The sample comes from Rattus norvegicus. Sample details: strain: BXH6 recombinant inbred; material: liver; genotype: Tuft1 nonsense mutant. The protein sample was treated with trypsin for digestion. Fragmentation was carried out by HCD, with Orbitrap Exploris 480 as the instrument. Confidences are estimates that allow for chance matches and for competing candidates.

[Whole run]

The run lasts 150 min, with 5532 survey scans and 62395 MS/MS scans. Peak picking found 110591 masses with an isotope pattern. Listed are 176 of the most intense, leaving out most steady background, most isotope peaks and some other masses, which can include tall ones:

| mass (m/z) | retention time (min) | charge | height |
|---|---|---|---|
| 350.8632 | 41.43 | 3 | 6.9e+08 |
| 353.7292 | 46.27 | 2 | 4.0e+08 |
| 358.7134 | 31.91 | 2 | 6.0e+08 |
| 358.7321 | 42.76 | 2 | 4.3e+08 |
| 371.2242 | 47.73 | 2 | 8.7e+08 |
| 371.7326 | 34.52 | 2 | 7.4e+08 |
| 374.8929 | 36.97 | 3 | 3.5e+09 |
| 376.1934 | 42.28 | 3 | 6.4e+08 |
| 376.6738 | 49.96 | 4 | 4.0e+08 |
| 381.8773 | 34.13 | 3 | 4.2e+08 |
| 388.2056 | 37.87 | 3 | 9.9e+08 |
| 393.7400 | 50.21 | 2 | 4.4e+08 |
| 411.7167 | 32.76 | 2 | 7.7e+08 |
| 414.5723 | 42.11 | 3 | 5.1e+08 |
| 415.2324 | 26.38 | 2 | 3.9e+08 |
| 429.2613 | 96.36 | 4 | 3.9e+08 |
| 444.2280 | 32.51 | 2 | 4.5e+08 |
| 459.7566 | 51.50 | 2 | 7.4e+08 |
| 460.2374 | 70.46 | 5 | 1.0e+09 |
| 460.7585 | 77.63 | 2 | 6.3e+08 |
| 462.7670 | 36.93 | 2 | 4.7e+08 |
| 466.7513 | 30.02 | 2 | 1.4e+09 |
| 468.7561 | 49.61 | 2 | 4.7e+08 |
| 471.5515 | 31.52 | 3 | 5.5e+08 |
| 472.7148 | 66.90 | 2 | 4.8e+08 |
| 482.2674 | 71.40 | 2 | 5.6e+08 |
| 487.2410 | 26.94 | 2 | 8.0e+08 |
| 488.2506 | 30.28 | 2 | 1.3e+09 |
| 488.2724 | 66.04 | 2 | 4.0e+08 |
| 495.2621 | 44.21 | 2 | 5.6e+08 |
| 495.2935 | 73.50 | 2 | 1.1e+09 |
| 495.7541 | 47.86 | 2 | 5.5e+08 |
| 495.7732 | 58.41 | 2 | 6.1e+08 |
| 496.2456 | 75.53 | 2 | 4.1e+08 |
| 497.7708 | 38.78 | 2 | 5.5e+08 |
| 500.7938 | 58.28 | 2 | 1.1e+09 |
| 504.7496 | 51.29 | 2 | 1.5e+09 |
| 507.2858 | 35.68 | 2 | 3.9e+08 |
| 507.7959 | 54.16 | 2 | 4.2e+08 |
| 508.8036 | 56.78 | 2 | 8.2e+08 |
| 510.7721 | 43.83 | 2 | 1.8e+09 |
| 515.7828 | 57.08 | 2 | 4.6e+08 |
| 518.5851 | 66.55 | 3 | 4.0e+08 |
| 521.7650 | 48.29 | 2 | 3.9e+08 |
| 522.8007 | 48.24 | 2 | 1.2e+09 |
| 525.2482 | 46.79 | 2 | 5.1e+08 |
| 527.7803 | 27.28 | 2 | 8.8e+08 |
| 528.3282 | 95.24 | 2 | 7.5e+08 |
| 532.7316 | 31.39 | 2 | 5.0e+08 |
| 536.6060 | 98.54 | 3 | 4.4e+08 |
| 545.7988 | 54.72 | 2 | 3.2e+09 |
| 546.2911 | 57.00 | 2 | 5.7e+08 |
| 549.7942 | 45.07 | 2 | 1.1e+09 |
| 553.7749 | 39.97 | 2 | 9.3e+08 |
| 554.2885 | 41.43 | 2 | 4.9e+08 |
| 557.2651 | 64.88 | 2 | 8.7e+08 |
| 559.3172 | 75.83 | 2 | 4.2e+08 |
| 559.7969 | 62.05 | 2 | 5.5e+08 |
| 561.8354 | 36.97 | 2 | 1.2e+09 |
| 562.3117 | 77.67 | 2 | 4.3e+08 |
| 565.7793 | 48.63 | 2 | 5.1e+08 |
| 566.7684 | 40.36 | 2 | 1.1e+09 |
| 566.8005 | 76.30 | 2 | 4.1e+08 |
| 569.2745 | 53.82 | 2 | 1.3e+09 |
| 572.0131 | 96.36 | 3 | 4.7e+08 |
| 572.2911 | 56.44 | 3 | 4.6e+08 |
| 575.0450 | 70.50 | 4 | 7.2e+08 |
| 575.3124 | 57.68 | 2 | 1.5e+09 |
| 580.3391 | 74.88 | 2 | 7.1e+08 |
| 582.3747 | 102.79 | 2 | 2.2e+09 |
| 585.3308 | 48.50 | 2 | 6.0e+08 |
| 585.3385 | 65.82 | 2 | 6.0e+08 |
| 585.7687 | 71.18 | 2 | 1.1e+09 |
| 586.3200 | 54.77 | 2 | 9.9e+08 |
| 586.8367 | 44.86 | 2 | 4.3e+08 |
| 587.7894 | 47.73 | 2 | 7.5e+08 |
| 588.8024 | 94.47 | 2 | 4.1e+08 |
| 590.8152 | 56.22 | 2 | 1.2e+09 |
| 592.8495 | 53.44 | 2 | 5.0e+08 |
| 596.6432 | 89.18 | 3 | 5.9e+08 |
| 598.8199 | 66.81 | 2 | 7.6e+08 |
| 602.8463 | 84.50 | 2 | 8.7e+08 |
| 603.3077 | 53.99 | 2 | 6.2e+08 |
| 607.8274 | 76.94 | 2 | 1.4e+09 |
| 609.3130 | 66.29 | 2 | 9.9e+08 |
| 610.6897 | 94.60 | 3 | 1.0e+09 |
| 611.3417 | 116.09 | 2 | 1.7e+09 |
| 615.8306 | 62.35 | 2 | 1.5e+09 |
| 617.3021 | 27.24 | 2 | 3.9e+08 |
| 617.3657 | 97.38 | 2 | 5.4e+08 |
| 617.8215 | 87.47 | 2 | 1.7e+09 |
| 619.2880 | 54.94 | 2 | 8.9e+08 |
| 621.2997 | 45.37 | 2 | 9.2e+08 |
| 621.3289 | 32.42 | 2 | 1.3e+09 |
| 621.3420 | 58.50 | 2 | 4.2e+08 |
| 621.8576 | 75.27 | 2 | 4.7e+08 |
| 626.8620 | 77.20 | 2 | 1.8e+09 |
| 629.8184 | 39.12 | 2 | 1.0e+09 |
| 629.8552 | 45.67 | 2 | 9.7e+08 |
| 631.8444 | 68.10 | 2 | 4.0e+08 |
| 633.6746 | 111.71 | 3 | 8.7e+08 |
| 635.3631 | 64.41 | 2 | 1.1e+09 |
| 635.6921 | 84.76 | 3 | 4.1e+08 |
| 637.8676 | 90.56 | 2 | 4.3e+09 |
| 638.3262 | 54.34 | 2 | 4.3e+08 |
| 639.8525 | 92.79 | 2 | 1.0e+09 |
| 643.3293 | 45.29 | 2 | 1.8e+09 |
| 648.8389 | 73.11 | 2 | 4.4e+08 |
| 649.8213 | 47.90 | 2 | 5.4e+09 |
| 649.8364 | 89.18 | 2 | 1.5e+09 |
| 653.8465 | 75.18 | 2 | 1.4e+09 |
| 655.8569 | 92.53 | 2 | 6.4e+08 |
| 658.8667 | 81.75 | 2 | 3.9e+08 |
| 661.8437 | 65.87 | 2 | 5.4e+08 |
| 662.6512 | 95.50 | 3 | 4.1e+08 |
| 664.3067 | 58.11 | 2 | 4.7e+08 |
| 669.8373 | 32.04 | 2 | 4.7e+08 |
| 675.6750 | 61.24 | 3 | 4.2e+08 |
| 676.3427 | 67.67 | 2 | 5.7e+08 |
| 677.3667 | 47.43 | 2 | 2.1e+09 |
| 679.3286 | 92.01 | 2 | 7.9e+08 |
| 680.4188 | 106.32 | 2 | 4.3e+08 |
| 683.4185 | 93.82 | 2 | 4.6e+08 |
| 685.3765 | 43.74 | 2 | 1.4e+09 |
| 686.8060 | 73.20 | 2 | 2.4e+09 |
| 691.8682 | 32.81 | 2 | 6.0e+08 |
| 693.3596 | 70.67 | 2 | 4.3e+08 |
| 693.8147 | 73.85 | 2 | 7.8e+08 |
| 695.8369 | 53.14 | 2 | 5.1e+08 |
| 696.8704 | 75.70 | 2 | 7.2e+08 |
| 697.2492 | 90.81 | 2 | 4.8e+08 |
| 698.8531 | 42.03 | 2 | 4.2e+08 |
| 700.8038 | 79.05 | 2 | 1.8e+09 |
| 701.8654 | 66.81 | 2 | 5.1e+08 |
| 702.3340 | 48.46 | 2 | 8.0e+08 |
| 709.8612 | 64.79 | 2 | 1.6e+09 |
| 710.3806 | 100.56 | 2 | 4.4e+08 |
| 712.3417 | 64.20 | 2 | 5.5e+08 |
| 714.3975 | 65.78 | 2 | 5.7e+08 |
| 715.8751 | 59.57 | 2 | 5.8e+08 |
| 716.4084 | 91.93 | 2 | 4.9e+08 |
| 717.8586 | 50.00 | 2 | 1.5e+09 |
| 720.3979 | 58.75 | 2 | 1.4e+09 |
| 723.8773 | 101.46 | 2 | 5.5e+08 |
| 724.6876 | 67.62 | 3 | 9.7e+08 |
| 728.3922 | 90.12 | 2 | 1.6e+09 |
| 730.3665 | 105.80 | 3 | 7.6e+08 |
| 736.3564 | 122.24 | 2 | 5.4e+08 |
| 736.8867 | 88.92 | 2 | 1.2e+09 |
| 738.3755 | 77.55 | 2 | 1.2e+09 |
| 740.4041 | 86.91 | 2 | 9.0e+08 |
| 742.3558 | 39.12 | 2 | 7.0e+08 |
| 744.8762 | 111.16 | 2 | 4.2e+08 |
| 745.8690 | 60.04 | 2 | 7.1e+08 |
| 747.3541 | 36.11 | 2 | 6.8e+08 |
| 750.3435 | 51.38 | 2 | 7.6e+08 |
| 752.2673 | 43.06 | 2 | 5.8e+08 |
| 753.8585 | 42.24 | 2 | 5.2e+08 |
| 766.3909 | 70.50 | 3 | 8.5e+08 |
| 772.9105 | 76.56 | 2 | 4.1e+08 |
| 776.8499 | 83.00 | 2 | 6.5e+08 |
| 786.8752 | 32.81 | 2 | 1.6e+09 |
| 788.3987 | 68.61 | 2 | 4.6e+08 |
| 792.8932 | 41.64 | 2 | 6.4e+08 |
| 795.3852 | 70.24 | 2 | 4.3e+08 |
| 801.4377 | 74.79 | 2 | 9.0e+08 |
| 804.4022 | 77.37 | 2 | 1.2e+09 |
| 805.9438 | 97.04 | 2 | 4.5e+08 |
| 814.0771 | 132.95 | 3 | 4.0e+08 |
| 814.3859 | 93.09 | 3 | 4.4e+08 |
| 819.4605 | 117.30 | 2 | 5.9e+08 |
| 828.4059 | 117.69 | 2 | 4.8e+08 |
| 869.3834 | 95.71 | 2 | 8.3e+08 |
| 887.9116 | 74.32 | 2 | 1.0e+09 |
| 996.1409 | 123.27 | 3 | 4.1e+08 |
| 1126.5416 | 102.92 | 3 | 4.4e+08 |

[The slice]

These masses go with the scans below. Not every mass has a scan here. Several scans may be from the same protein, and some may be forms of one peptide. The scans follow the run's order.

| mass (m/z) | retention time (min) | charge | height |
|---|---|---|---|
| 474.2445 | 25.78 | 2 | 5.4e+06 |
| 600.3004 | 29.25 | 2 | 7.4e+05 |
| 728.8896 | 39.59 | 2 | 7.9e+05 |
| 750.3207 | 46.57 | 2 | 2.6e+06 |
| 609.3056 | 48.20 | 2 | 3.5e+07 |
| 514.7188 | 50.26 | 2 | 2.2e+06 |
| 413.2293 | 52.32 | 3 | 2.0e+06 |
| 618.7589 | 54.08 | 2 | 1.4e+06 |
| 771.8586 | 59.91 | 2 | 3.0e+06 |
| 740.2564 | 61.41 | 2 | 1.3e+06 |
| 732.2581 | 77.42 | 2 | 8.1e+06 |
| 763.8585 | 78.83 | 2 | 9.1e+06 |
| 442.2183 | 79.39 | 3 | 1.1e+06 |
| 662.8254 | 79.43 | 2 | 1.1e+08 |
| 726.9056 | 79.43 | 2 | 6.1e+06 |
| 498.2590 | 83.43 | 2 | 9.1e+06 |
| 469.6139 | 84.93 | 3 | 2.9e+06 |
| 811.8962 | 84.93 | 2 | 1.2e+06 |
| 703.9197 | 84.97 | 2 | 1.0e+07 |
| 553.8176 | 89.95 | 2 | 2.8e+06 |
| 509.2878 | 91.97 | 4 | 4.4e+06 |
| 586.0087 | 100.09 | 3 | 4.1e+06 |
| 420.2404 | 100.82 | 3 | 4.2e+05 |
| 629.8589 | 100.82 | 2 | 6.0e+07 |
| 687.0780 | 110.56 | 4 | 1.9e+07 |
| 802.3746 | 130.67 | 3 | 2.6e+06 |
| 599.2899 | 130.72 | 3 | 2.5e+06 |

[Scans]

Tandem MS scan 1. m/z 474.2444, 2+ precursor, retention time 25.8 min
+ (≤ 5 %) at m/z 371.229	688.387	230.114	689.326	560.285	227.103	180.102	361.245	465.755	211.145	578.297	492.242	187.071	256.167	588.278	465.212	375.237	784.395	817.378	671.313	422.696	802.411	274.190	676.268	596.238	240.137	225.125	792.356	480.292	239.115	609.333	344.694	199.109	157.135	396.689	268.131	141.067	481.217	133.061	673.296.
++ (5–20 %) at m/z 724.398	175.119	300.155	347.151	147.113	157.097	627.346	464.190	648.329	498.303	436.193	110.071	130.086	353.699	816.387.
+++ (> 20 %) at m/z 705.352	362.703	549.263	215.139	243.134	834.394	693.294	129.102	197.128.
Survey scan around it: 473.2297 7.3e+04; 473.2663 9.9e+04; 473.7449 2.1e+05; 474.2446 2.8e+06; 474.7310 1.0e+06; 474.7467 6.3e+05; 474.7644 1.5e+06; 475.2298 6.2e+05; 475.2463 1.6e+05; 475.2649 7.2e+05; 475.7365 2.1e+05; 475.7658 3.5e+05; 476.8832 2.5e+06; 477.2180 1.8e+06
Fragment annotation:
  175.119 y1 +R
  492.242 y4 +EST
  549.263 y5 +G
  648.329 y6 +V
  705.352 y7 +G
  834.394 y8 +E
  243.134 b2 +LE
  300.155 b3 +G
  816.387 y8-H2O
  225.125 b2-H2O
  215.139 a2
  129.102 internal-GV-CO
  157.097 internal-GV
  187.071 internal-EG
Proposed peptide: LEGVGESTR
Estimated confidence: very high
Other contenders: none found
Protein: NADPH:adrenodoxin oxidoreductase, mitochondrial (Fdxr, P56522)

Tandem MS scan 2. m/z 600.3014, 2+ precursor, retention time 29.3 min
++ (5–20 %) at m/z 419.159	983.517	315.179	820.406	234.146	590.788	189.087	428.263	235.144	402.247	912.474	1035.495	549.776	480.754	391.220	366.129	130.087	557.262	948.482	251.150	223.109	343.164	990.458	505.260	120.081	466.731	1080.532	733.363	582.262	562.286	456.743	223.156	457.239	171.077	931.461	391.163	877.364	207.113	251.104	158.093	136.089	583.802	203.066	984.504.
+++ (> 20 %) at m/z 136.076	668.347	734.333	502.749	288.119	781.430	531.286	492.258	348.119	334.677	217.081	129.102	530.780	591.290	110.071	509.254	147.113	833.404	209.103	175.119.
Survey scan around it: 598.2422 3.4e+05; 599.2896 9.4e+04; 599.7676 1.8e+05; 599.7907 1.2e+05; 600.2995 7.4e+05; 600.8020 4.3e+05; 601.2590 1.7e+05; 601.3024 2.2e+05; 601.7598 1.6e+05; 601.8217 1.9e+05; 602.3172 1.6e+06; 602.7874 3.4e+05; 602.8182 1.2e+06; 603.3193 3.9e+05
Fragment annotation:
  175.119 y1 +R
  668.347 y6
  334.677 y6++
  781.430 y7 +L
  391.220 y7++
  912.474 y8 +M
  456.743 y8++
  983.517 y9 +A
  492.258 y9++
  217.081 b2 +ES
  288.119 b3 +A
  419.159 b4 +M
  158.093 y1-NH3
  189.087 a2
  391.163 a4
  591.290 precursor-H2O++
  110.071 H immonium
Proposed peptide: ESAMLGAHLDR
Estimated confidence: high
Other contenders: none found
Protein: Transmembrane protein 74 (Tmem74, A0A8I5ZWY5)

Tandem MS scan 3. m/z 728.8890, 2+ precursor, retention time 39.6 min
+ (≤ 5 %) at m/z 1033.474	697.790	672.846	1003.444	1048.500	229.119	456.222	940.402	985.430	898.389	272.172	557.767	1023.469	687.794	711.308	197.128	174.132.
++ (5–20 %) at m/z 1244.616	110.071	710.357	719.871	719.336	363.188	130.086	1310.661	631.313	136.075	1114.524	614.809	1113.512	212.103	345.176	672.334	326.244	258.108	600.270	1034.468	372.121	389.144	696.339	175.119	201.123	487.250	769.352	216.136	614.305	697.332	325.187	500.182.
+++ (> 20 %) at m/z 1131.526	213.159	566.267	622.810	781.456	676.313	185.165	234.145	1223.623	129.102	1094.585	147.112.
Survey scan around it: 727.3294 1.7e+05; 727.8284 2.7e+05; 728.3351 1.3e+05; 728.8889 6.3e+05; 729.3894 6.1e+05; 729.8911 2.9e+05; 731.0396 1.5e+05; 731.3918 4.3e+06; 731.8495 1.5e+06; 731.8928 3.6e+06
Fragment annotation:
  147.112 y1 +K
  234.145 y2 +S
  363.188 y3 +E
  676.313 y6 +PTD
  1034.468 y9 +SRD
  1131.526 y10 +P
  566.267 y10++
  1244.616 y11 +I
  622.810 y11++
  213.159 b2 +LV
  326.244 b3 +I
  781.456 b7
  1094.585 b10 +PTD
  1223.623 b11 +E
  1310.661 b12 +S
  129.102 y1-H2O
  130.086 y1-NH3
  216.136 y2-H2O
  345.176 y3-H2O
  1113.512 y10-H2O
  185.165 a2
  456.222 internal-PSRD
  1114.524 y10-H2O M+1
Proposed peptide: LVIPSRDPTDESK
Estimated confidence: very high
Other contenders: none found
Protein: Tensin 1 (Tns1, A0A8I6A656)

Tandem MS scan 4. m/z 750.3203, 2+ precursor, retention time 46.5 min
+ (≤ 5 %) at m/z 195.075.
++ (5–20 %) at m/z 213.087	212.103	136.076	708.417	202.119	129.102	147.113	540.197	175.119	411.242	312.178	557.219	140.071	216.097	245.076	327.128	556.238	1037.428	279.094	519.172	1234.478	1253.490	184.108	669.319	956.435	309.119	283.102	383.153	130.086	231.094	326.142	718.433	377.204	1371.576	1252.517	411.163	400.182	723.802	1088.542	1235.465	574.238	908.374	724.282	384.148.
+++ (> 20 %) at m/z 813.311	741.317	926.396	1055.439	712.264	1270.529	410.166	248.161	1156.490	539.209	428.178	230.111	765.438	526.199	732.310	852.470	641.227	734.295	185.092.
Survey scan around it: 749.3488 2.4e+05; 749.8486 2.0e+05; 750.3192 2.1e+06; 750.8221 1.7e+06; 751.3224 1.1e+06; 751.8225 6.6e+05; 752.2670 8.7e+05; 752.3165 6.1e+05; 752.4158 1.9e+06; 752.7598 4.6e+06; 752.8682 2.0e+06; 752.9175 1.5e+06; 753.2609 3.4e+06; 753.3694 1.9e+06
Fragment annotation:
  147.113 y1 +K
  248.161 y2 +T
  377.204 y3 +E
  526.199 y4 +C(+45.99)
  641.227 y5 +D
  712.264 y6 +A
  813.311 y7 +T
  926.396 y8 +L
  1055.439 y9 +E
  1156.490 y10 +T
  1270.529 y11 +N
  1371.576 y12 +T
  230.111 b2 +QT
  129.102 y1-H2O
  130.086 y1-NH3
  1037.428 y9-H2O
  1252.517 y11-H2O
  212.103 b2-H2O
  213.087 b2-NH3
  327.128 b3-NH3
  428.178 b4-NH3
  556.238 b5-H2O
  557.219 b5-NH3
  669.319 b6-H2O
  956.435 b9-H2O
  1234.478 b11-H2O
  1235.465 b11-NH3
  202.119 a2
  741.317 precursor-H2O++
  216.097 internal-TN
Proposed peptide: QTNTELTADC(+45.99)ETK
Estimated confidence: very high
Other contenders: none found
Protein: T-kininogen 2 (P08932)

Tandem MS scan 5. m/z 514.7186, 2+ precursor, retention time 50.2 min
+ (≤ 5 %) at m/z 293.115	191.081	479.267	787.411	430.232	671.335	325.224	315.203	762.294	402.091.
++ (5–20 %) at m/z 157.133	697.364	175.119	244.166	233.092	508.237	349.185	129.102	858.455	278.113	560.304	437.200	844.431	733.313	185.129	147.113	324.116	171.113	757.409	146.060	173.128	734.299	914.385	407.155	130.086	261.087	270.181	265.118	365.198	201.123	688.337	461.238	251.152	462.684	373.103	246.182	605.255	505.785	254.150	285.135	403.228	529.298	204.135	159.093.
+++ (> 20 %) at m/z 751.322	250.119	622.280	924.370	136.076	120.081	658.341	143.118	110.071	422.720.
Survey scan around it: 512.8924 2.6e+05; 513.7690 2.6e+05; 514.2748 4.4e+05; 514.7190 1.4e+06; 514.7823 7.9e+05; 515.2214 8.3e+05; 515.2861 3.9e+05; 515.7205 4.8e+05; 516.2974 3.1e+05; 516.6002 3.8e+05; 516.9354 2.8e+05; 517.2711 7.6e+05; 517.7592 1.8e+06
Fragment annotation:
  175.119 y1 +R
  324.116 y2 +C(+45.99)
  437.200 y3 +L
  508.237 y4 +A
  622.280 y5 +N
  751.322 y6 +E
  914.385 y7 +Y
  278.113 b2 +NY
  407.155 b3 +E
  605.255 y5-NH3
  733.313 y6-H2O
  734.299 y6-NH3
  261.087 b2-NH3
  250.119 a2
  157.133 internal-AL-CO
  185.129 internal-AL
  265.118 internal-YE-CO
  293.115 internal-YE
  136.076 Y immonium
Proposed peptide: NYENALC(+45.99)R
Estimated confidence: very high
Other contenders: none found
Protein: Cytochrome c oxidase assembly protein COX19 (RGD1305631_predicted, A6K1W4)

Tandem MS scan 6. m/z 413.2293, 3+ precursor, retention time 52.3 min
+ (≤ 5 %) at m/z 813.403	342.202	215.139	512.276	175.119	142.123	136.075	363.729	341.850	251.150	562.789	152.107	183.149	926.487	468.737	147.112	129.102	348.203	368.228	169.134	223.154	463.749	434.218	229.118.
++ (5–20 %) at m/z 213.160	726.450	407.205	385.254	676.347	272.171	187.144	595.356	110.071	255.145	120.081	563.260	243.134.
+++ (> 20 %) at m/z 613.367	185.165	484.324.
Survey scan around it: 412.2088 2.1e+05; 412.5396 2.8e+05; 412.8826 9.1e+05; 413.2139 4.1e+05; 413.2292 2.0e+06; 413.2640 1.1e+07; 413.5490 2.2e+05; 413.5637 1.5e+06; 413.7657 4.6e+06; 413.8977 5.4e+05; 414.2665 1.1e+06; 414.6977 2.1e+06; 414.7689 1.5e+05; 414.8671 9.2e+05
Fragment annotation:
  175.119 y1 +R
  434.218 y3 +MQ
  563.260 y4 +E
  676.347 y5 +L
  813.403 y6 +H
  407.205 y6++
  926.487 y7 +L
  463.749 y7++
  512.276 y8++ +P
  341.850 y8+++
  215.139 b2 +LT
  187.144 a2
  110.071 H immonium
Proposed peptide: LTPLHLEMQR
Estimated confidence: very high
Other contenders: none found
Protein: Cell cycle and apoptosis regulator 2 (Ccar2, F1LM55)
Likely interfering peptide: VIEVLPR (2+, m/z 413.26): b2 213.160, y2 272.171, b3 342.202, y3 385.254, y4 484.324, y5 613.367, y6 726.450

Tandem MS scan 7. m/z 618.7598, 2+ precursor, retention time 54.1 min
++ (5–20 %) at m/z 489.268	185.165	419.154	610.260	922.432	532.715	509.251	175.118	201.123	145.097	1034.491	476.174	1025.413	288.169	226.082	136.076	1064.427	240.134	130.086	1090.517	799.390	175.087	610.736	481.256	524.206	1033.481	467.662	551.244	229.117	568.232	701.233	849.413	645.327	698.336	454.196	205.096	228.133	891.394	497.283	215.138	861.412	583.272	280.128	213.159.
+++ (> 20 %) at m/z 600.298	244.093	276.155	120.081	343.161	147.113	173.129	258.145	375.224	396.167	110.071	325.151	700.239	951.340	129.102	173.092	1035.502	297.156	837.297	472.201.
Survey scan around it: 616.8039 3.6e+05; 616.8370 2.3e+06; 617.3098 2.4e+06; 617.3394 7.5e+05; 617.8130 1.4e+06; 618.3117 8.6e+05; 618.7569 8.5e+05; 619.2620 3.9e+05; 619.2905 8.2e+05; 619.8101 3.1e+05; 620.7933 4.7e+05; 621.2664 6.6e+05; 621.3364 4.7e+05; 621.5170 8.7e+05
Fragment annotation:
  175.118 y1 +R
  551.244 y4 +NLC(+45.99)
  700.239 y5 +C(+45.99)
  837.297 y6 +H
  419.154 y6++
  951.340 y7 +N
  476.174 y7++
  1064.427 y8 +L
  532.715 y8++
  568.232 y9++ +A
  173.092 b2 +TA
  467.662 y7-NH3++
  524.206 y8-NH3++
  145.097 a2
  110.071 H immonium
Proposed peptide: TALNHC(+45.99)NLC(+45.99)R
Estimated confidence: very high
Other contenders: none found
Protein: Dynamin-like GTPase OPA1, mitochondrial (Opa1, Q2TA68)

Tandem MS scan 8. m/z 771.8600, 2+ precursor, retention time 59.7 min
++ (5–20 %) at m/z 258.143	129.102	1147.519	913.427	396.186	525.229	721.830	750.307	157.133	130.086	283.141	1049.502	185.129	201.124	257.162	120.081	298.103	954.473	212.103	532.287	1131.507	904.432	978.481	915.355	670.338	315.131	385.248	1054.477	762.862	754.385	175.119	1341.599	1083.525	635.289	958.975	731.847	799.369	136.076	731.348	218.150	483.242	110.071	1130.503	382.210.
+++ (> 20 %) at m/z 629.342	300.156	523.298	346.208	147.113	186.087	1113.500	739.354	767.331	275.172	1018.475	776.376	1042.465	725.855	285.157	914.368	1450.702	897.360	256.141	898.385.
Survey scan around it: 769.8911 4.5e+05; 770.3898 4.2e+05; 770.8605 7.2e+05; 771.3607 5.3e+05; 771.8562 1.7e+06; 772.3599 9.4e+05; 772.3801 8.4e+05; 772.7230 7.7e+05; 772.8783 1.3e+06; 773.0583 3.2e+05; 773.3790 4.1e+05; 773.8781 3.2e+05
Fragment annotation:
  147.113 y1 +K
  275.172 y2 +Q
  346.208 y3 +A
  532.287 y4 +W
  629.342 y5 +P
  776.376 y6 +M(+15.99)
  904.432 y7 +Q
  1018.475 y8 +N
  1147.519 y9 +E
  396.186 b4
  525.229 b5 +E
  767.331 b7 +NQ
  914.368 b8 +M(+15.99)
  129.102 y1-H2O
  130.086 y1-NH3
  257.162 y2-H2O
  258.143 y2-NH3
  954.473 y8-CH4SO
  1083.525 y9-CH4SO
  1130.503 y9-NH3
  750.307 b7-NH3
  285.157 internal-VGQ
  315.131 internal-GQE
  1131.507 y9-NH3 M+1
Proposed peptide: (-17.03)-QVGQENQM(+15.99)PWAQK
Estimated confidence: very high
Other contenders: none found
Protein: Maleylacetoacetate isomerase (Gstz1, P57113)

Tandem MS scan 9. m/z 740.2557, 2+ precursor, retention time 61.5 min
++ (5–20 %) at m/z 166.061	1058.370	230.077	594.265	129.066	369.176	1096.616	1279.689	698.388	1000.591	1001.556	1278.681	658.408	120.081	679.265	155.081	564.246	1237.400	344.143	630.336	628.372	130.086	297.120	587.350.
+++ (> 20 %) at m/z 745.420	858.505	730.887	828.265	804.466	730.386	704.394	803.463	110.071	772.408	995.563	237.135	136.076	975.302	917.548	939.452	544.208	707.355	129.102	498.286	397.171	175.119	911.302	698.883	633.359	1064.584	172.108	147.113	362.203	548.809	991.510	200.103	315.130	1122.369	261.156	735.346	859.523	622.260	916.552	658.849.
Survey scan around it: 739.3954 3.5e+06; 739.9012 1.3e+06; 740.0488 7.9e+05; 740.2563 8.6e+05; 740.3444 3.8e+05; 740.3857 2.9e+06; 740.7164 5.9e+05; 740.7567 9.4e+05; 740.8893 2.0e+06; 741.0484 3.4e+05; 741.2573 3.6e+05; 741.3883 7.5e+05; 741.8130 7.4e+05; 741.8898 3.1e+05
Fragment annotation:
  175.119 y1 +R
  564.246 y4 +EME
  679.265 y5 +D
  828.265 y6 +C(+45.99)
  975.302 y7 +M(+15.99)
  1122.369 y8 +F
  1237.400 y9 +D
  129.066 b2 +GA
  911.302 y7-CH4SO
  1058.370 y8-CH4SO
  120.081 F immonium
Proposed peptide: GANDFM(+15.99)C(+45.99)DEMER
Estimated confidence: high
Other contenders: none found
Protein: T-complex protein 1 subunit alpha (Tcp1, P28480)
Likely interfering peptide: QADVM(+15.99)IVAGTLTNK (2+, m/z 738.89): y1 147.113, b2 200.103, y2 261.156, b3 315.130, y3 362.203, y6 633.359, y7 704.394, y8 803.463

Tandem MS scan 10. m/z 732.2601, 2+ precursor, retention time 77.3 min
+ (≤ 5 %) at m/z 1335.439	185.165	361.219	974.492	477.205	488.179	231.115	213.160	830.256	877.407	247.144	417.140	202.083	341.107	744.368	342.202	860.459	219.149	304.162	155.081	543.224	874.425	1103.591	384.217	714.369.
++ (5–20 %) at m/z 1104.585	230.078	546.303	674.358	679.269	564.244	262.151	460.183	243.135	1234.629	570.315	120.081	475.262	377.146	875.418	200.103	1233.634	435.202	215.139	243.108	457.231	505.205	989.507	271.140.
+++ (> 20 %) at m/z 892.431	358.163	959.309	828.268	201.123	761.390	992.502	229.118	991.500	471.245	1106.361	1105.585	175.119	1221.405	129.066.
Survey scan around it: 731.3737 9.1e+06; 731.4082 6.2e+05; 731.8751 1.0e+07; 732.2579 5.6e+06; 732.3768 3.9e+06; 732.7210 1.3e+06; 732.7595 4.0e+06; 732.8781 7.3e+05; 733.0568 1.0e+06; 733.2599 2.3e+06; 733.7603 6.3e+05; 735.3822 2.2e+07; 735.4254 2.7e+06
Against scan 9, the neutral mass is about 15.99 Da lighter. Shared peaks include that scan's b2, y1, y4, y5 and y6. Moved by the same mass: scan 9's y7 to 959.309, y9 to 1221.405.
Fragment annotation:
  175.119 y1 +R
  304.162 y2 +E
  435.202 y3 +M
  564.244 y4 +E
  679.269 y5 +D
  828.268 y6 +C(+45.99)
  959.309 y7 +M
  1221.405 y9 +DF
  1335.439 y10 +N
  129.066 b2 +GA
  243.108 b3 +N
  505.205 b5 +DF
  341.107 b4-NH3
  488.179 b5-NH3
  377.146 internal-NDF
  120.081 F immonium
Proposed peptide: GANDFMC(+45.99)DEMER
Estimated confidence: very high
Other contenders: none found
Protein: T-complex protein 1 subunit alpha (Tcp1, P28480)

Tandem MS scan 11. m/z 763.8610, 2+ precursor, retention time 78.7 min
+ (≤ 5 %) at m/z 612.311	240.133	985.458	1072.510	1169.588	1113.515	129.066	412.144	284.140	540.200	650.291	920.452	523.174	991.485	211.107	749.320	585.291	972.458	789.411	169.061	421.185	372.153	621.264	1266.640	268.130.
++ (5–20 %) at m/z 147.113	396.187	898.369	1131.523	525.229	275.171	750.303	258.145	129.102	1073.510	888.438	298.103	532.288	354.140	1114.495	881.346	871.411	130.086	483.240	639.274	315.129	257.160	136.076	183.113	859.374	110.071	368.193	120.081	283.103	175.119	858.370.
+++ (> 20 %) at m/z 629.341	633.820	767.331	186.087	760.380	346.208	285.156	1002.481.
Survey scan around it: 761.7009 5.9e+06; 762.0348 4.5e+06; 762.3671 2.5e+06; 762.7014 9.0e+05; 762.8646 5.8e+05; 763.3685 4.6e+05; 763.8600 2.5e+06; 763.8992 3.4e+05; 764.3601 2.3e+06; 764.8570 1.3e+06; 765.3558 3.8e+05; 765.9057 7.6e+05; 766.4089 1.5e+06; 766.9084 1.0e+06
Compared with scan 8, the neutral mass is about 16.00 Da lighter. Recurring here: that scan's b4, b5, b7, y1, y2, y3, y4 and y5. Shifted by that mass: that scan's b8 to 898.369, y6 to 760.380, y7 to 888.438, y8 to 1002.481, y9 to 1131.523.
Fragment annotation:
  147.113 y1 +K
  275.171 y2 +Q
  346.208 y3 +A
  532.288 y4 +W
  629.341 y5 +P
  760.380 y6 +M
  888.438 y7 +Q
  1002.481 y8 +N
  1131.523 y9 +E
  211.107 b2 +(-17.03)-QV
  268.130 b3 +G
  396.187 b4 +Q
  525.229 b5 +E
  639.274 b6 +N
  767.331 b7 +Q
  898.369 b8 +M
  129.102 y1-H2O
  130.086 y1-NH3
  257.160 y2-H2O
  258.145 y2-NH3
  612.311 y5-NH3
  871.411 y7-NH3
  985.458 y8-NH3
  1113.515 y9-H2O
  1114.495 y9-NH3
  650.291 y11-NH3++
  621.264 b6-H2O
  749.320 b7-H2O
  750.303 b7-NH3
  881.346 b8-NH3
  183.113 a2
  240.133 a3
  368.193 a4
  186.087 internal-GQ
  284.140 internal-PW
  285.156 internal-VGQ
  315.129 internal-GQE
  354.140 internal-QEN-H2O
  372.153 internal-QEN
Proposed peptide: (-17.03)-QVGQENQMPWAQK
Estimated confidence: very high
Other contenders: none found
Protein: Maleylacetoacetate isomerase (Gstz1, P57113)

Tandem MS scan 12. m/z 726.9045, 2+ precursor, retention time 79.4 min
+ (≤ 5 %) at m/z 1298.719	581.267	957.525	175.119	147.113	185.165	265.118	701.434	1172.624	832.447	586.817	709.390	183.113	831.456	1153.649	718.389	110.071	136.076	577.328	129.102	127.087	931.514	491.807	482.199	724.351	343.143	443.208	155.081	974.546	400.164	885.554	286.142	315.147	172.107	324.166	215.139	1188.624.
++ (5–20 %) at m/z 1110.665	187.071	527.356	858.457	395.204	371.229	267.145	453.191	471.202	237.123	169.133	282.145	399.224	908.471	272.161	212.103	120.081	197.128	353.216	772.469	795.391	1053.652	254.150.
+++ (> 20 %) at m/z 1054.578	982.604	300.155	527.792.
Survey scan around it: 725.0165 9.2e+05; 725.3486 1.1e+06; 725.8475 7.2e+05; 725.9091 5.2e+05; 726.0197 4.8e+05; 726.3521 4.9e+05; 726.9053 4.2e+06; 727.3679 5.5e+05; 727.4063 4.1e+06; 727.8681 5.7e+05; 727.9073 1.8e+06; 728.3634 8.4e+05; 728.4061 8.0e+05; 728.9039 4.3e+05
Fragment annotation:
  175.119 y1 +R
  701.434 y7
  772.469 y8 +A
  885.554 y9 +L
  982.604 y10 +P
  491.807 y10++
  1053.652 y11 +A
  1110.665 y12 +G
  1298.719 y14 +GM
  155.081 b2 +GP
  212.103 b3 +G
  343.143 b4 +M
  400.164 b5 +G
  471.202 b6 +A
  453.191 b6-H2O
  127.087 a2
  315.147 a4
  443.208 a6
  718.389 precursor-NH3++
  254.150 internal-LAS-H2O
  272.161 internal-LAS
  353.216 internal-APLA
  371.229 internal-LASV
Proposed peptide: GPGMGAPLASVAVVAR
Estimated confidence: very high
Other contenders: none found
Protein: tRNA N6-adenosine threonylcarbamoyltransferase (Osgep, Q9WVS2)

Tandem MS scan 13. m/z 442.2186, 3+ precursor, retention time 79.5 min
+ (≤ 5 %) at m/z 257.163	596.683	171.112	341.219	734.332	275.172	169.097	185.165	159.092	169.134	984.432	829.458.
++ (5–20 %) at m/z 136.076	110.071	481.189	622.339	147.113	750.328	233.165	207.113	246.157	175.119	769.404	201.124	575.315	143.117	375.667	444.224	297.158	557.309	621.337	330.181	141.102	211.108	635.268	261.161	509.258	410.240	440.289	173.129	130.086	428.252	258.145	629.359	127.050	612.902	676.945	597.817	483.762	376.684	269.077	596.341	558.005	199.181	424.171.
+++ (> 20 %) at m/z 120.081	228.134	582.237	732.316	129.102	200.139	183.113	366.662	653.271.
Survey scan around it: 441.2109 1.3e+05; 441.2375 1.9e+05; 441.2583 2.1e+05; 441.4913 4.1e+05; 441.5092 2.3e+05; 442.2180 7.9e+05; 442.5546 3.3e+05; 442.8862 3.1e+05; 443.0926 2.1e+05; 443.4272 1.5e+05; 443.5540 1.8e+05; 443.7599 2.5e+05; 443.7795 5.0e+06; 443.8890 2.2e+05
Fragment annotation:
  147.113 y1 +K
  275.172 y2 +Q
  424.171 y3 +C(+45.99)
  481.189 y4 +G
  582.237 y5 +T
  653.271 y6 +A
  750.328 y7 +P
  375.667 y7++
  984.432 y9 +SF
  228.134 b2 +LN
  341.219 b3 +I
  428.252 b4 +S
  575.315 b5 +F
  129.102 y1-H2O
  130.086 y1-NH3
  257.163 y2-H2O
  258.145 y2-NH3
  635.268 y6-H2O
  732.316 y7-H2O
  366.662 y7-H2O++
  211.108 b2-NH3
  410.240 b4-H2O
  557.309 b5-H2O
  200.139 a2
  141.102 internal-PA-CO
  169.097 internal-PA
  173.129 internal-IS-CO
  183.113 internal-IS-H2O
  201.124 internal-IS
  120.081 F immonium
Proposed peptide: LNISFPATGC(+45.99)QK
Estimated confidence: very high
Other contenders: none found
Protein: Small ribosomal subunit protein eS6 (Rps6, P62755)

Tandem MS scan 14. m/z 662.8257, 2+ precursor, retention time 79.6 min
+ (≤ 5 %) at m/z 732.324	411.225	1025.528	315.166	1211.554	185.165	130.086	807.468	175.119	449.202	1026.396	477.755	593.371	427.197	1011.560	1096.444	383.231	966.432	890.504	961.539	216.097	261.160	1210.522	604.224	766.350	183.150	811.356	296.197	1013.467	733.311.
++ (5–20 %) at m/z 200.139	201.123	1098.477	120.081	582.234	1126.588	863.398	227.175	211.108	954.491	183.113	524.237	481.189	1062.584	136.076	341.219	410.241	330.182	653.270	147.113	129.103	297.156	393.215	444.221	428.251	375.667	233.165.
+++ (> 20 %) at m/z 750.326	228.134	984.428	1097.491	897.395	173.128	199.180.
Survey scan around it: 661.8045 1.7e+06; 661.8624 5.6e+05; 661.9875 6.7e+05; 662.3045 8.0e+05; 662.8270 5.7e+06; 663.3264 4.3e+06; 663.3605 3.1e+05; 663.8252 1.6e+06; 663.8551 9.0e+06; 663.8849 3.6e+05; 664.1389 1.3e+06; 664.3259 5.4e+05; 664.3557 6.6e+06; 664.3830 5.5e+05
Same neutral mass as scan 13, at another charge and at about the same time. Shared peaks include scan 13's b4, y1, y4, y5, y6, y7, y7++ and y9.
Fragment annotation:
  147.113 y1 +K
  481.189 y4 +GC(+45.99)Q
  582.234 y5 +T
  653.270 y6 +A
  750.326 y7 +P
  375.667 y7++
  897.395 y8 +F
  449.202 y8++
  984.428 y9 +S
  1211.554 y11 +NI
  228.134 b2 +LN
  341.219 b3 +I
  428.251 b4 +S
  129.103 y1-H2O
  130.086 y1-NH3
  211.108 b2-NH3
  410.241 b4-H2O
  411.225 b4-NH3
  200.139 a2
  173.128 internal-IS-CO
  183.113 internal-IS-H2O
  201.123 internal-IS
  297.156 internal-NIS-H2O
  315.166 internal-NIS
  604.224 internal-PATGC(+45.99)Q
  120.081 F immonium
Proposed peptide: LNISFPATGC(+45.99)QK
Estimated confidence: very high
Other contenders: none found
Protein: Small ribosomal subunit protein eS6 (Rps6, P62755)

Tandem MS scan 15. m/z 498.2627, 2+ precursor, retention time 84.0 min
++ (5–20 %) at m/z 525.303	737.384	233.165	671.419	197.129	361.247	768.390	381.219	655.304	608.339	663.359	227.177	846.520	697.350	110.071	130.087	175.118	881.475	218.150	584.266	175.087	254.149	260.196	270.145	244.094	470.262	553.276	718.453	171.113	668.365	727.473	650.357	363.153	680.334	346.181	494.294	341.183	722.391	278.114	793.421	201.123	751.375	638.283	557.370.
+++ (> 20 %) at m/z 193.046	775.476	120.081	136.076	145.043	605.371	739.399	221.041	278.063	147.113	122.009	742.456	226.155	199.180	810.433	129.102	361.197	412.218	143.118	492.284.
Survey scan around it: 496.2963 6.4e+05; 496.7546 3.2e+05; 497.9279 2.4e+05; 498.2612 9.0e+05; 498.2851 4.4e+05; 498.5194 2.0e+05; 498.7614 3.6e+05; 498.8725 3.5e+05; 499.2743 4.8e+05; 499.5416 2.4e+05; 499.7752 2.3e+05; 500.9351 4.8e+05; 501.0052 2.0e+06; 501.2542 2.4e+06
Fragment annotation:
  147.113 y1 +K
  260.196 y2 +L
  361.247 y3 +T
  492.284 y4 +M
  605.371 y5 +L
  718.453 y6 +L
  775.476 y7 +G
  846.520 y8 +A
  221.041 b2 +C(+45.99)A
  278.063 b3 +G
  129.102 y1-H2O
  130.087 y1-NH3
  122.009 a1
  193.046 a2
  346.181 internal-LMT
Proposed peptide: C(+45.99)AGLLMTLK
Estimated confidence: high
Other contenders: none found
Protein: Argininosuccinate lyase (Asl, P20673)

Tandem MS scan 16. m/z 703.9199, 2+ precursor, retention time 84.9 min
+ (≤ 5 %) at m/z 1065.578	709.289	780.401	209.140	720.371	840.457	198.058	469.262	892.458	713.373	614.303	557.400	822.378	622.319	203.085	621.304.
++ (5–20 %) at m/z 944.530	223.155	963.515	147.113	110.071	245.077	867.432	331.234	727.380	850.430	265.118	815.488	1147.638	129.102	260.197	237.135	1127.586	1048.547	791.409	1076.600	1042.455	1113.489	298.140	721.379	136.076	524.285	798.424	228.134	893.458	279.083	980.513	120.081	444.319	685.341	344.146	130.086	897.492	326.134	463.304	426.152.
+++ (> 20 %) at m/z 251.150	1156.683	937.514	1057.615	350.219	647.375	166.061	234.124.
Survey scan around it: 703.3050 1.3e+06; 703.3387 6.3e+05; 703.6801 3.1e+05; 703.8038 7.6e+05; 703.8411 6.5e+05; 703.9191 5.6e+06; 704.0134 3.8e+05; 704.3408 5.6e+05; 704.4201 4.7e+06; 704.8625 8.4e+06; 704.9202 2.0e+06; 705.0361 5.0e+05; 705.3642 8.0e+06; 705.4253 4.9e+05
Fragment annotation:
  147.113 y1 +K
  260.197 y2 +L
  331.234 y3 +A
  444.319 y4 +L
  557.400 y5 +L
  815.488 y7 +EE
  944.530 y8 +E
  1057.615 y9 +L
  1156.683 y10 +V
  647.375 y11++ +H
  251.150 b2 +LH
  350.219 b3 +V
  463.304 b4 +L
  850.430 b7 +EEE
  963.515 b8 +L
  1076.600 b9 +L
  1147.638 b10 +A
  129.102 y1-H2O
  130.086 y1-NH3
  223.155 a2
  209.140 internal-HV-CO
  237.135 internal-HV
  110.071 H immonium
Proposed peptide: LHVLEEELLALK
Estimated confidence: very high
Other contenders: none found
Protein: 3-hydroxyisobutyryl-CoA hydrolase, mitochondrial (Hibch, Q5XIE6)
Likely interfering peptide: EDVQPLSQAFFK (2+, m/z 704.86): b2 245.077, b3 344.146, y6 727.380, y7 840.457, y8 937.514, y9 1065.578

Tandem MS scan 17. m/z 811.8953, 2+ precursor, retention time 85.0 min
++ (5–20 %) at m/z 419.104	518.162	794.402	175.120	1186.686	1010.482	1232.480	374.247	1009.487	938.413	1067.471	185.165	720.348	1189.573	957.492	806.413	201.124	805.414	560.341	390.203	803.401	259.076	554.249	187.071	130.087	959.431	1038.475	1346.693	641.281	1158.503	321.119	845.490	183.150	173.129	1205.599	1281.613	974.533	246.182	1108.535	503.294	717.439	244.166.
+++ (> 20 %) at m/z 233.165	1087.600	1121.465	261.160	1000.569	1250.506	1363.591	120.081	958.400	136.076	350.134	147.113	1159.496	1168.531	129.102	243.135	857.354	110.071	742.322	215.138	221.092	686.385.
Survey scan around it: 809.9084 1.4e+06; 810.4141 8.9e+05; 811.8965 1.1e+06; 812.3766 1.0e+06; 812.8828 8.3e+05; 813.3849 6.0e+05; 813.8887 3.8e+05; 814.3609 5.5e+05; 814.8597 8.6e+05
Fragment annotation:
  147.113 y1 +K
  246.182 y2 +V
  560.341 y5 +SLN
  1000.569 y9
  1087.600 y10 +S
  187.071 b2 +EG
  129.102 y1-H2O
  130.087 y1-NH3
  419.104 b4-H2O
Proposed peptide: EGC(+45.99)TVSPETISLNVK
Estimated confidence: very high
Other contenders: none found
Protein: Dynamin-like GTPase OPA1, mitochondrial (Opa1, Q2TA68)
Likely interfering peptide: LFLEYTDTSYEDK (2+, m/z 812.37): b2 261.160, b3 374.247, y4 554.249, y5 641.281, y6 742.322, y7 857.354, y8 958.400, y9 1121.465, y10 1250.506, y11 1363.591

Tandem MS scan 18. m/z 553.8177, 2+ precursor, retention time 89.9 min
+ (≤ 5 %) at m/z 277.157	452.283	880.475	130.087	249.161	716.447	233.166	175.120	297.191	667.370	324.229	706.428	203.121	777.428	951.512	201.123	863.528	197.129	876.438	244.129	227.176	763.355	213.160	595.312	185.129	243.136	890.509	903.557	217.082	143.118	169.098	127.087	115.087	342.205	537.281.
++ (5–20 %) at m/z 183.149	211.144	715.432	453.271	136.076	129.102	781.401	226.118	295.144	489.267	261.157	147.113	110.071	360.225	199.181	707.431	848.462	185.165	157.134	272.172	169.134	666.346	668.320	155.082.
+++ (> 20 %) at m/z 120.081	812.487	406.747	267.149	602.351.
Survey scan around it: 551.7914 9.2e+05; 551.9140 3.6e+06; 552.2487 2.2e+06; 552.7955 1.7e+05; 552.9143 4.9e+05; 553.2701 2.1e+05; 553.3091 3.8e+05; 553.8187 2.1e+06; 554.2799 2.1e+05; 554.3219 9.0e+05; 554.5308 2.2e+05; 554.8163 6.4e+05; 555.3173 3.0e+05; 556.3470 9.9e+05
Fragment annotation:
  147.113 y1 +K
  261.157 y2 +N
  360.225 y3 +V
  489.267 y4 +E
  602.351 y5 +I
  715.432 y6 +L
  812.487 y7 +P
  406.747 y7++
  295.144 b2 +FF
  129.102 y1-H2O
  130.087 y1-NH3
  244.129 y2-NH3
  267.149 a2
  183.149 internal-PL-CO
  199.181 internal-LI-CO
  211.144 internal-PL
  227.176 internal-LI
  243.136 internal-IE
  324.229 internal-PLI
  342.205 internal-IEV
  453.271 internal-PLIE
  120.081 F immonium
Proposed peptide: FFPLIEVNK
Estimated confidence: very high
Other contenders: none found
Protein: Replication protein A subunit (Rpa1, Q7TP21)

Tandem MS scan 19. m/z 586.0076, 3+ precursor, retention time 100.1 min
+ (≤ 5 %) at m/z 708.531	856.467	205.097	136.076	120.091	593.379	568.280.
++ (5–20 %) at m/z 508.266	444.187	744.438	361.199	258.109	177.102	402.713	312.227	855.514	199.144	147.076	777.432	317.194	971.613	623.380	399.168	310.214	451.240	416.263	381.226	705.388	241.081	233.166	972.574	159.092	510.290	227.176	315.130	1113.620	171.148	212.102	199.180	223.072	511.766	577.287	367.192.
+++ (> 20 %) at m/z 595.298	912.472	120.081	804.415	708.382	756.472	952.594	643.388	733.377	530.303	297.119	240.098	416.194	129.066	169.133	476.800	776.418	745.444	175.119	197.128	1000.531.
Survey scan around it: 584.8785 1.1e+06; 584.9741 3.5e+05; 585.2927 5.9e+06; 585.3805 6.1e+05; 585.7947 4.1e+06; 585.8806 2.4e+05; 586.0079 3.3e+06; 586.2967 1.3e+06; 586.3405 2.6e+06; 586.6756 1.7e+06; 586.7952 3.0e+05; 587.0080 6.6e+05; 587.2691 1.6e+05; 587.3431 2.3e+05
Fragment annotation:
  175.119 y1 +R
  317.194 y3 +AA
  416.263 y4 +V
  530.303 y5 +N
  643.388 y6 +L
  756.472 y7 +L
  952.594 y9 +PV
  476.800 y9++
  733.377 b6
  367.192 b6++
  804.415 b7 +A
  402.713 b7++
  451.240 b8++ +P
  1000.531 b9 +V
  1113.620 b10 +L
  705.388 a6
  776.418 a7
  310.214 internal-PVL
  120.081 F immonium
Proposed peptide: RNPFAFAPVLLNVAAR
Estimated confidence: very high
Other contenders: none found
Protein: Afamin (Afm, P36953)

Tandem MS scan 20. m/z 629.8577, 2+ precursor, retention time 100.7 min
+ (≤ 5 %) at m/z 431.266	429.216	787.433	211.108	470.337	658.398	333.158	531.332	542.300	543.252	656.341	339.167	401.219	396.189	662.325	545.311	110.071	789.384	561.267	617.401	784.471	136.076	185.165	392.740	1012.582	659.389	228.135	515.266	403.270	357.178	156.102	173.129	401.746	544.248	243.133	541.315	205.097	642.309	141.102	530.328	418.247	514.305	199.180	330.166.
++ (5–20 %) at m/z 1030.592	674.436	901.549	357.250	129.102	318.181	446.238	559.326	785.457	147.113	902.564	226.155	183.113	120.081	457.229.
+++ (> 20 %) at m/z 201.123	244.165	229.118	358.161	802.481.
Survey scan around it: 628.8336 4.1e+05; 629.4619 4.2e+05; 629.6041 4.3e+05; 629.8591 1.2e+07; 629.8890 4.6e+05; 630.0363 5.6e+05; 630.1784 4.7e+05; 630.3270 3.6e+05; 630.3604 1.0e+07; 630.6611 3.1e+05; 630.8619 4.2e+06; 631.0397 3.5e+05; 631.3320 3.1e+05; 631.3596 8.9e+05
Fragment annotation:
  147.113 y1 +K
  244.165 y2 +P
  357.250 y3 +I
  470.337 y4 +L
  617.401 y5 +F
  802.481 y7 +QG
  401.746 y7++
  901.549 y8 +V
  1030.592 y9 +E
  229.118 b2 +DI
  358.161 b3 +E
  457.229 b4 +V
  642.309 b6 +QG
  789.384 b7 +F
  129.102 y1-H2O
  226.155 y2-H2O
  785.457 y7-NH3
  1012.582 y9-H2O
  211.108 b2-H2O
  201.123 a2
  330.166 a3
  205.097 internal-GF
  228.135 internal-VQ
  243.133 internal-IE
  318.181 internal-GFL
  333.158 internal-QGF
  339.167 internal-EVQ-H2O
  357.178 internal-EVQ
  431.266 internal-GFLI
  446.238 internal-QGFL
  120.081 F immonium
Proposed peptide: DIEVQGFLIPK
Estimated confidence: very high
Other contenders: none found
Protein: Cytochrome P450 2D3 (Cyp2d3, P12938) (or a close relative)

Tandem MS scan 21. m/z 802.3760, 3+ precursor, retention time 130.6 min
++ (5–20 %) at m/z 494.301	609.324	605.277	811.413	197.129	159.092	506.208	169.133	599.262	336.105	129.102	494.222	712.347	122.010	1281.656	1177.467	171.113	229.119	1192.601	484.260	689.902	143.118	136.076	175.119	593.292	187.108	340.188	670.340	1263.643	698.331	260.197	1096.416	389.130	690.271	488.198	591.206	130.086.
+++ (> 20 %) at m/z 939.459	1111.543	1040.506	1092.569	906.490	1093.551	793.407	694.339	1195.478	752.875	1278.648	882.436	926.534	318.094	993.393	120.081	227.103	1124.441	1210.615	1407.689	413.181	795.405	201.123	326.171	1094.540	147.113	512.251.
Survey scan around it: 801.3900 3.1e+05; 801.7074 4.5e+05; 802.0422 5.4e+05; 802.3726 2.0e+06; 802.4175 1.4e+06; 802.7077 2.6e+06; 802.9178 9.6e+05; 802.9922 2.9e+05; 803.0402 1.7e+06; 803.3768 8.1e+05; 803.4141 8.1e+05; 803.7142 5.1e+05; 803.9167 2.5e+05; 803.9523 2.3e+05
Fragment annotation:
  147.113 y1 +K
  260.197 y2 +L
  494.301 y4 +SF
  609.324 y5 +D
  795.405 y6 +W
  882.436 y7 +S
  939.459 y8 +G
  1040.506 y9 +T
  1111.543 y10 +A
  1210.615 y11 +V
  1281.656 y12 +A
  187.108 b2 +VS
  336.105 b3 +C(+45.99)
  506.208 b5 +LG
  605.277 b6 +V
  993.393 b10
  1124.441 b11 +M
  1195.478 b12 +A
  129.102 y1-H2O
  130.086 y1-NH3
  1192.601 y11-H2O
  1263.643 y12-H2O
  698.331 y13-NH3++
  318.094 b3-H2O
  488.198 b5-H2O
  1177.467 b12-H2O
  143.118 internal-LG-CO
  171.113 internal-LG
  201.123 internal-VT
  389.130 internal-TDDG
  120.081 F immonium
  159.092 W immonium
Proposed peptide: VSC(+45.99)LGVTDDGMAVATGSWDSFLK
Estimated confidence: high
Other contenders: none found
Protein: Guanine nucleotide-binding protein G(I)/G(S)/G(T) subunit beta-2 (Gnb2, P54313) (or a close relative)
Likely interfering peptide: VPEWWLVTVGC(+45.99)IR (2+, m/z 802.42): y1 175.119, b2 197.129, b3 326.171, y4 494.222, b4 512.251, y5 593.292, y6 694.339, y7 793.407, b6 811.413, y8 906.490, y9 1092.569, y10 1278.648, y11 1407.689

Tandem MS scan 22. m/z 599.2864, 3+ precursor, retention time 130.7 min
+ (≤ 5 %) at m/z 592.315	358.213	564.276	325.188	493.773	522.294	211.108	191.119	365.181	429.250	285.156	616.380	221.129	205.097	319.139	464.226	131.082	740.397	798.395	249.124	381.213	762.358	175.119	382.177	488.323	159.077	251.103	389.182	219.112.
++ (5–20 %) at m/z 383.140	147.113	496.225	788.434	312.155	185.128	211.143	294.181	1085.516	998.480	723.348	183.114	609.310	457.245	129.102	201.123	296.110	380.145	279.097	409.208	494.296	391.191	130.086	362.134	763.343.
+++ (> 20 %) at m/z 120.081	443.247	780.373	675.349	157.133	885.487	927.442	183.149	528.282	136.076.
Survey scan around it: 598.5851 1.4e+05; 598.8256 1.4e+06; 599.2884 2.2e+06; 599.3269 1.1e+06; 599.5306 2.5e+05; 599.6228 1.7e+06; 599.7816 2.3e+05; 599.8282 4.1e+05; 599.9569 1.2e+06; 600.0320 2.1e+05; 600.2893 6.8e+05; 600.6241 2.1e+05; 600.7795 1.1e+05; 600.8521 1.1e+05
Fragment annotation:
  147.113 y1 +K
  296.110 y2 +C(+45.99)
  383.140 y3 +S
  496.225 y4 +L
  609.310 y5 +I
  723.348 y6 +N
  780.373 y7 +G
  927.442 y8 +F
  464.226 y8++
  998.480 y9 +A
  1085.516 y10 +S
  185.128 b2 +AL
  129.102 y1-H2O
  130.086 y1-NH3
  762.358 y7-H2O
  763.343 y7-NH3
  382.177 y7-NH3++
  157.133 a2
  131.082 internal-SA-CO
  159.077 internal-SA
  183.114 internal-LS-H2O
  191.119 internal-AF-CO
  201.123 internal-LS
  205.097 internal-FG
  219.112 internal-AF
  221.129 internal-TF-CO
  249.124 internal-TF
  251.103 internal-YD-CO
  279.097 internal-YD
  285.156 internal-GNI
  319.139 internal-FGN
  362.134 internal-YDT-H2O
  380.145 internal-YDT
  120.081 F immonium
  136.076 Y immonium
Proposed peptide: ALYDTFSAFGNILSC(+45.99)K
Estimated confidence: very high
Other contenders: none found
Protein: Polyadenylate-binding protein 1 (Pabpc1, Q9EPH8)

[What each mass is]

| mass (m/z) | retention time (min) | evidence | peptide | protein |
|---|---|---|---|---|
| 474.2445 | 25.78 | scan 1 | LEGVGESTR | Fdxr |
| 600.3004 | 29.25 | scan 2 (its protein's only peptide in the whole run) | ESAMLGAHLDR | Tmem74 (rests on one peptide) |
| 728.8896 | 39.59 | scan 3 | LVIPSRDPTDESK | Tns1 |
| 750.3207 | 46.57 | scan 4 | QTNTELTADC(+45.99)ETK | T-kininogen 2 (P08932) |
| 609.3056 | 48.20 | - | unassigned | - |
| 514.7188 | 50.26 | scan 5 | NYENALC(+45.99)R | Cytochrome c oxidase assembly protein COX19 (A6K1W4) |
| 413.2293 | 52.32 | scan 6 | LTPLHLEMQR | Ccar2 |
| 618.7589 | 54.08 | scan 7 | TALNHC(+45.99)NLC(+45.99)R | Opa1 |
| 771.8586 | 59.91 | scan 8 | (-17.03)-QVGQENQM(+15.99)PWAQK | Gstz1 |
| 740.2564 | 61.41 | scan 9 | GANDFM(+15.99)C(+45.99)DEMER | Tcp1 |
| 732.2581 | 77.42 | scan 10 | GANDFMC(+45.99)DEMER | Tcp1 |
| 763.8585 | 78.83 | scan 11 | (-17.03)-QVGQENQMPWAQK | Gstz1 |
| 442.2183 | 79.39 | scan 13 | LNISFPATGC(+45.99)QK | Rps6 |
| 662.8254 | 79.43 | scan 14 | LNISFPATGC(+45.99)QK | Rps6 |
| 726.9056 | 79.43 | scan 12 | GPGMGAPLASVAVVAR | Osgep |
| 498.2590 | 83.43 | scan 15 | C(+45.99)AGLLMTLK | Asl |
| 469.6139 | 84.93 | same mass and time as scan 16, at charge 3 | LHVLEEELLALK | Hibch |
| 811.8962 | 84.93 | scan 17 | EGC(+45.99)TVSPETISLNVK | Opa1 |
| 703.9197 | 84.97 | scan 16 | LHVLEEELLALK | Hibch |
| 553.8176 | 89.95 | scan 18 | FFPLIEVNK | Rpa1 |
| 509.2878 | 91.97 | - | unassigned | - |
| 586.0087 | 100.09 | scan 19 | RNPFAFAPVLLNVAAR | Afm |
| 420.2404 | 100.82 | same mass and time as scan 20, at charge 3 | DIEVQGFLIPK | Cyp2d3 (or a close relative) |
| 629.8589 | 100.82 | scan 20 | DIEVQGFLIPK | Cyp2d3 (or a close relative) |
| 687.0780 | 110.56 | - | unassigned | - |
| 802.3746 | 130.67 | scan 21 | VSC(+45.99)LGVTDDGMAVATGSWDSFLK | Gnb2 (or a close relative) |
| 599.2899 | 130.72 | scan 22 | ALYDTFSAFGNILSC(+45.99)K | Pabpc1 |

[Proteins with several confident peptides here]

- Scans 7 and 17: 2 peptides of Dynamin-like GTPase OPA1, mitochondrial (Opa1, Q2TA68). These scans cover residues 373-387 and 848-857 of its 960 residues.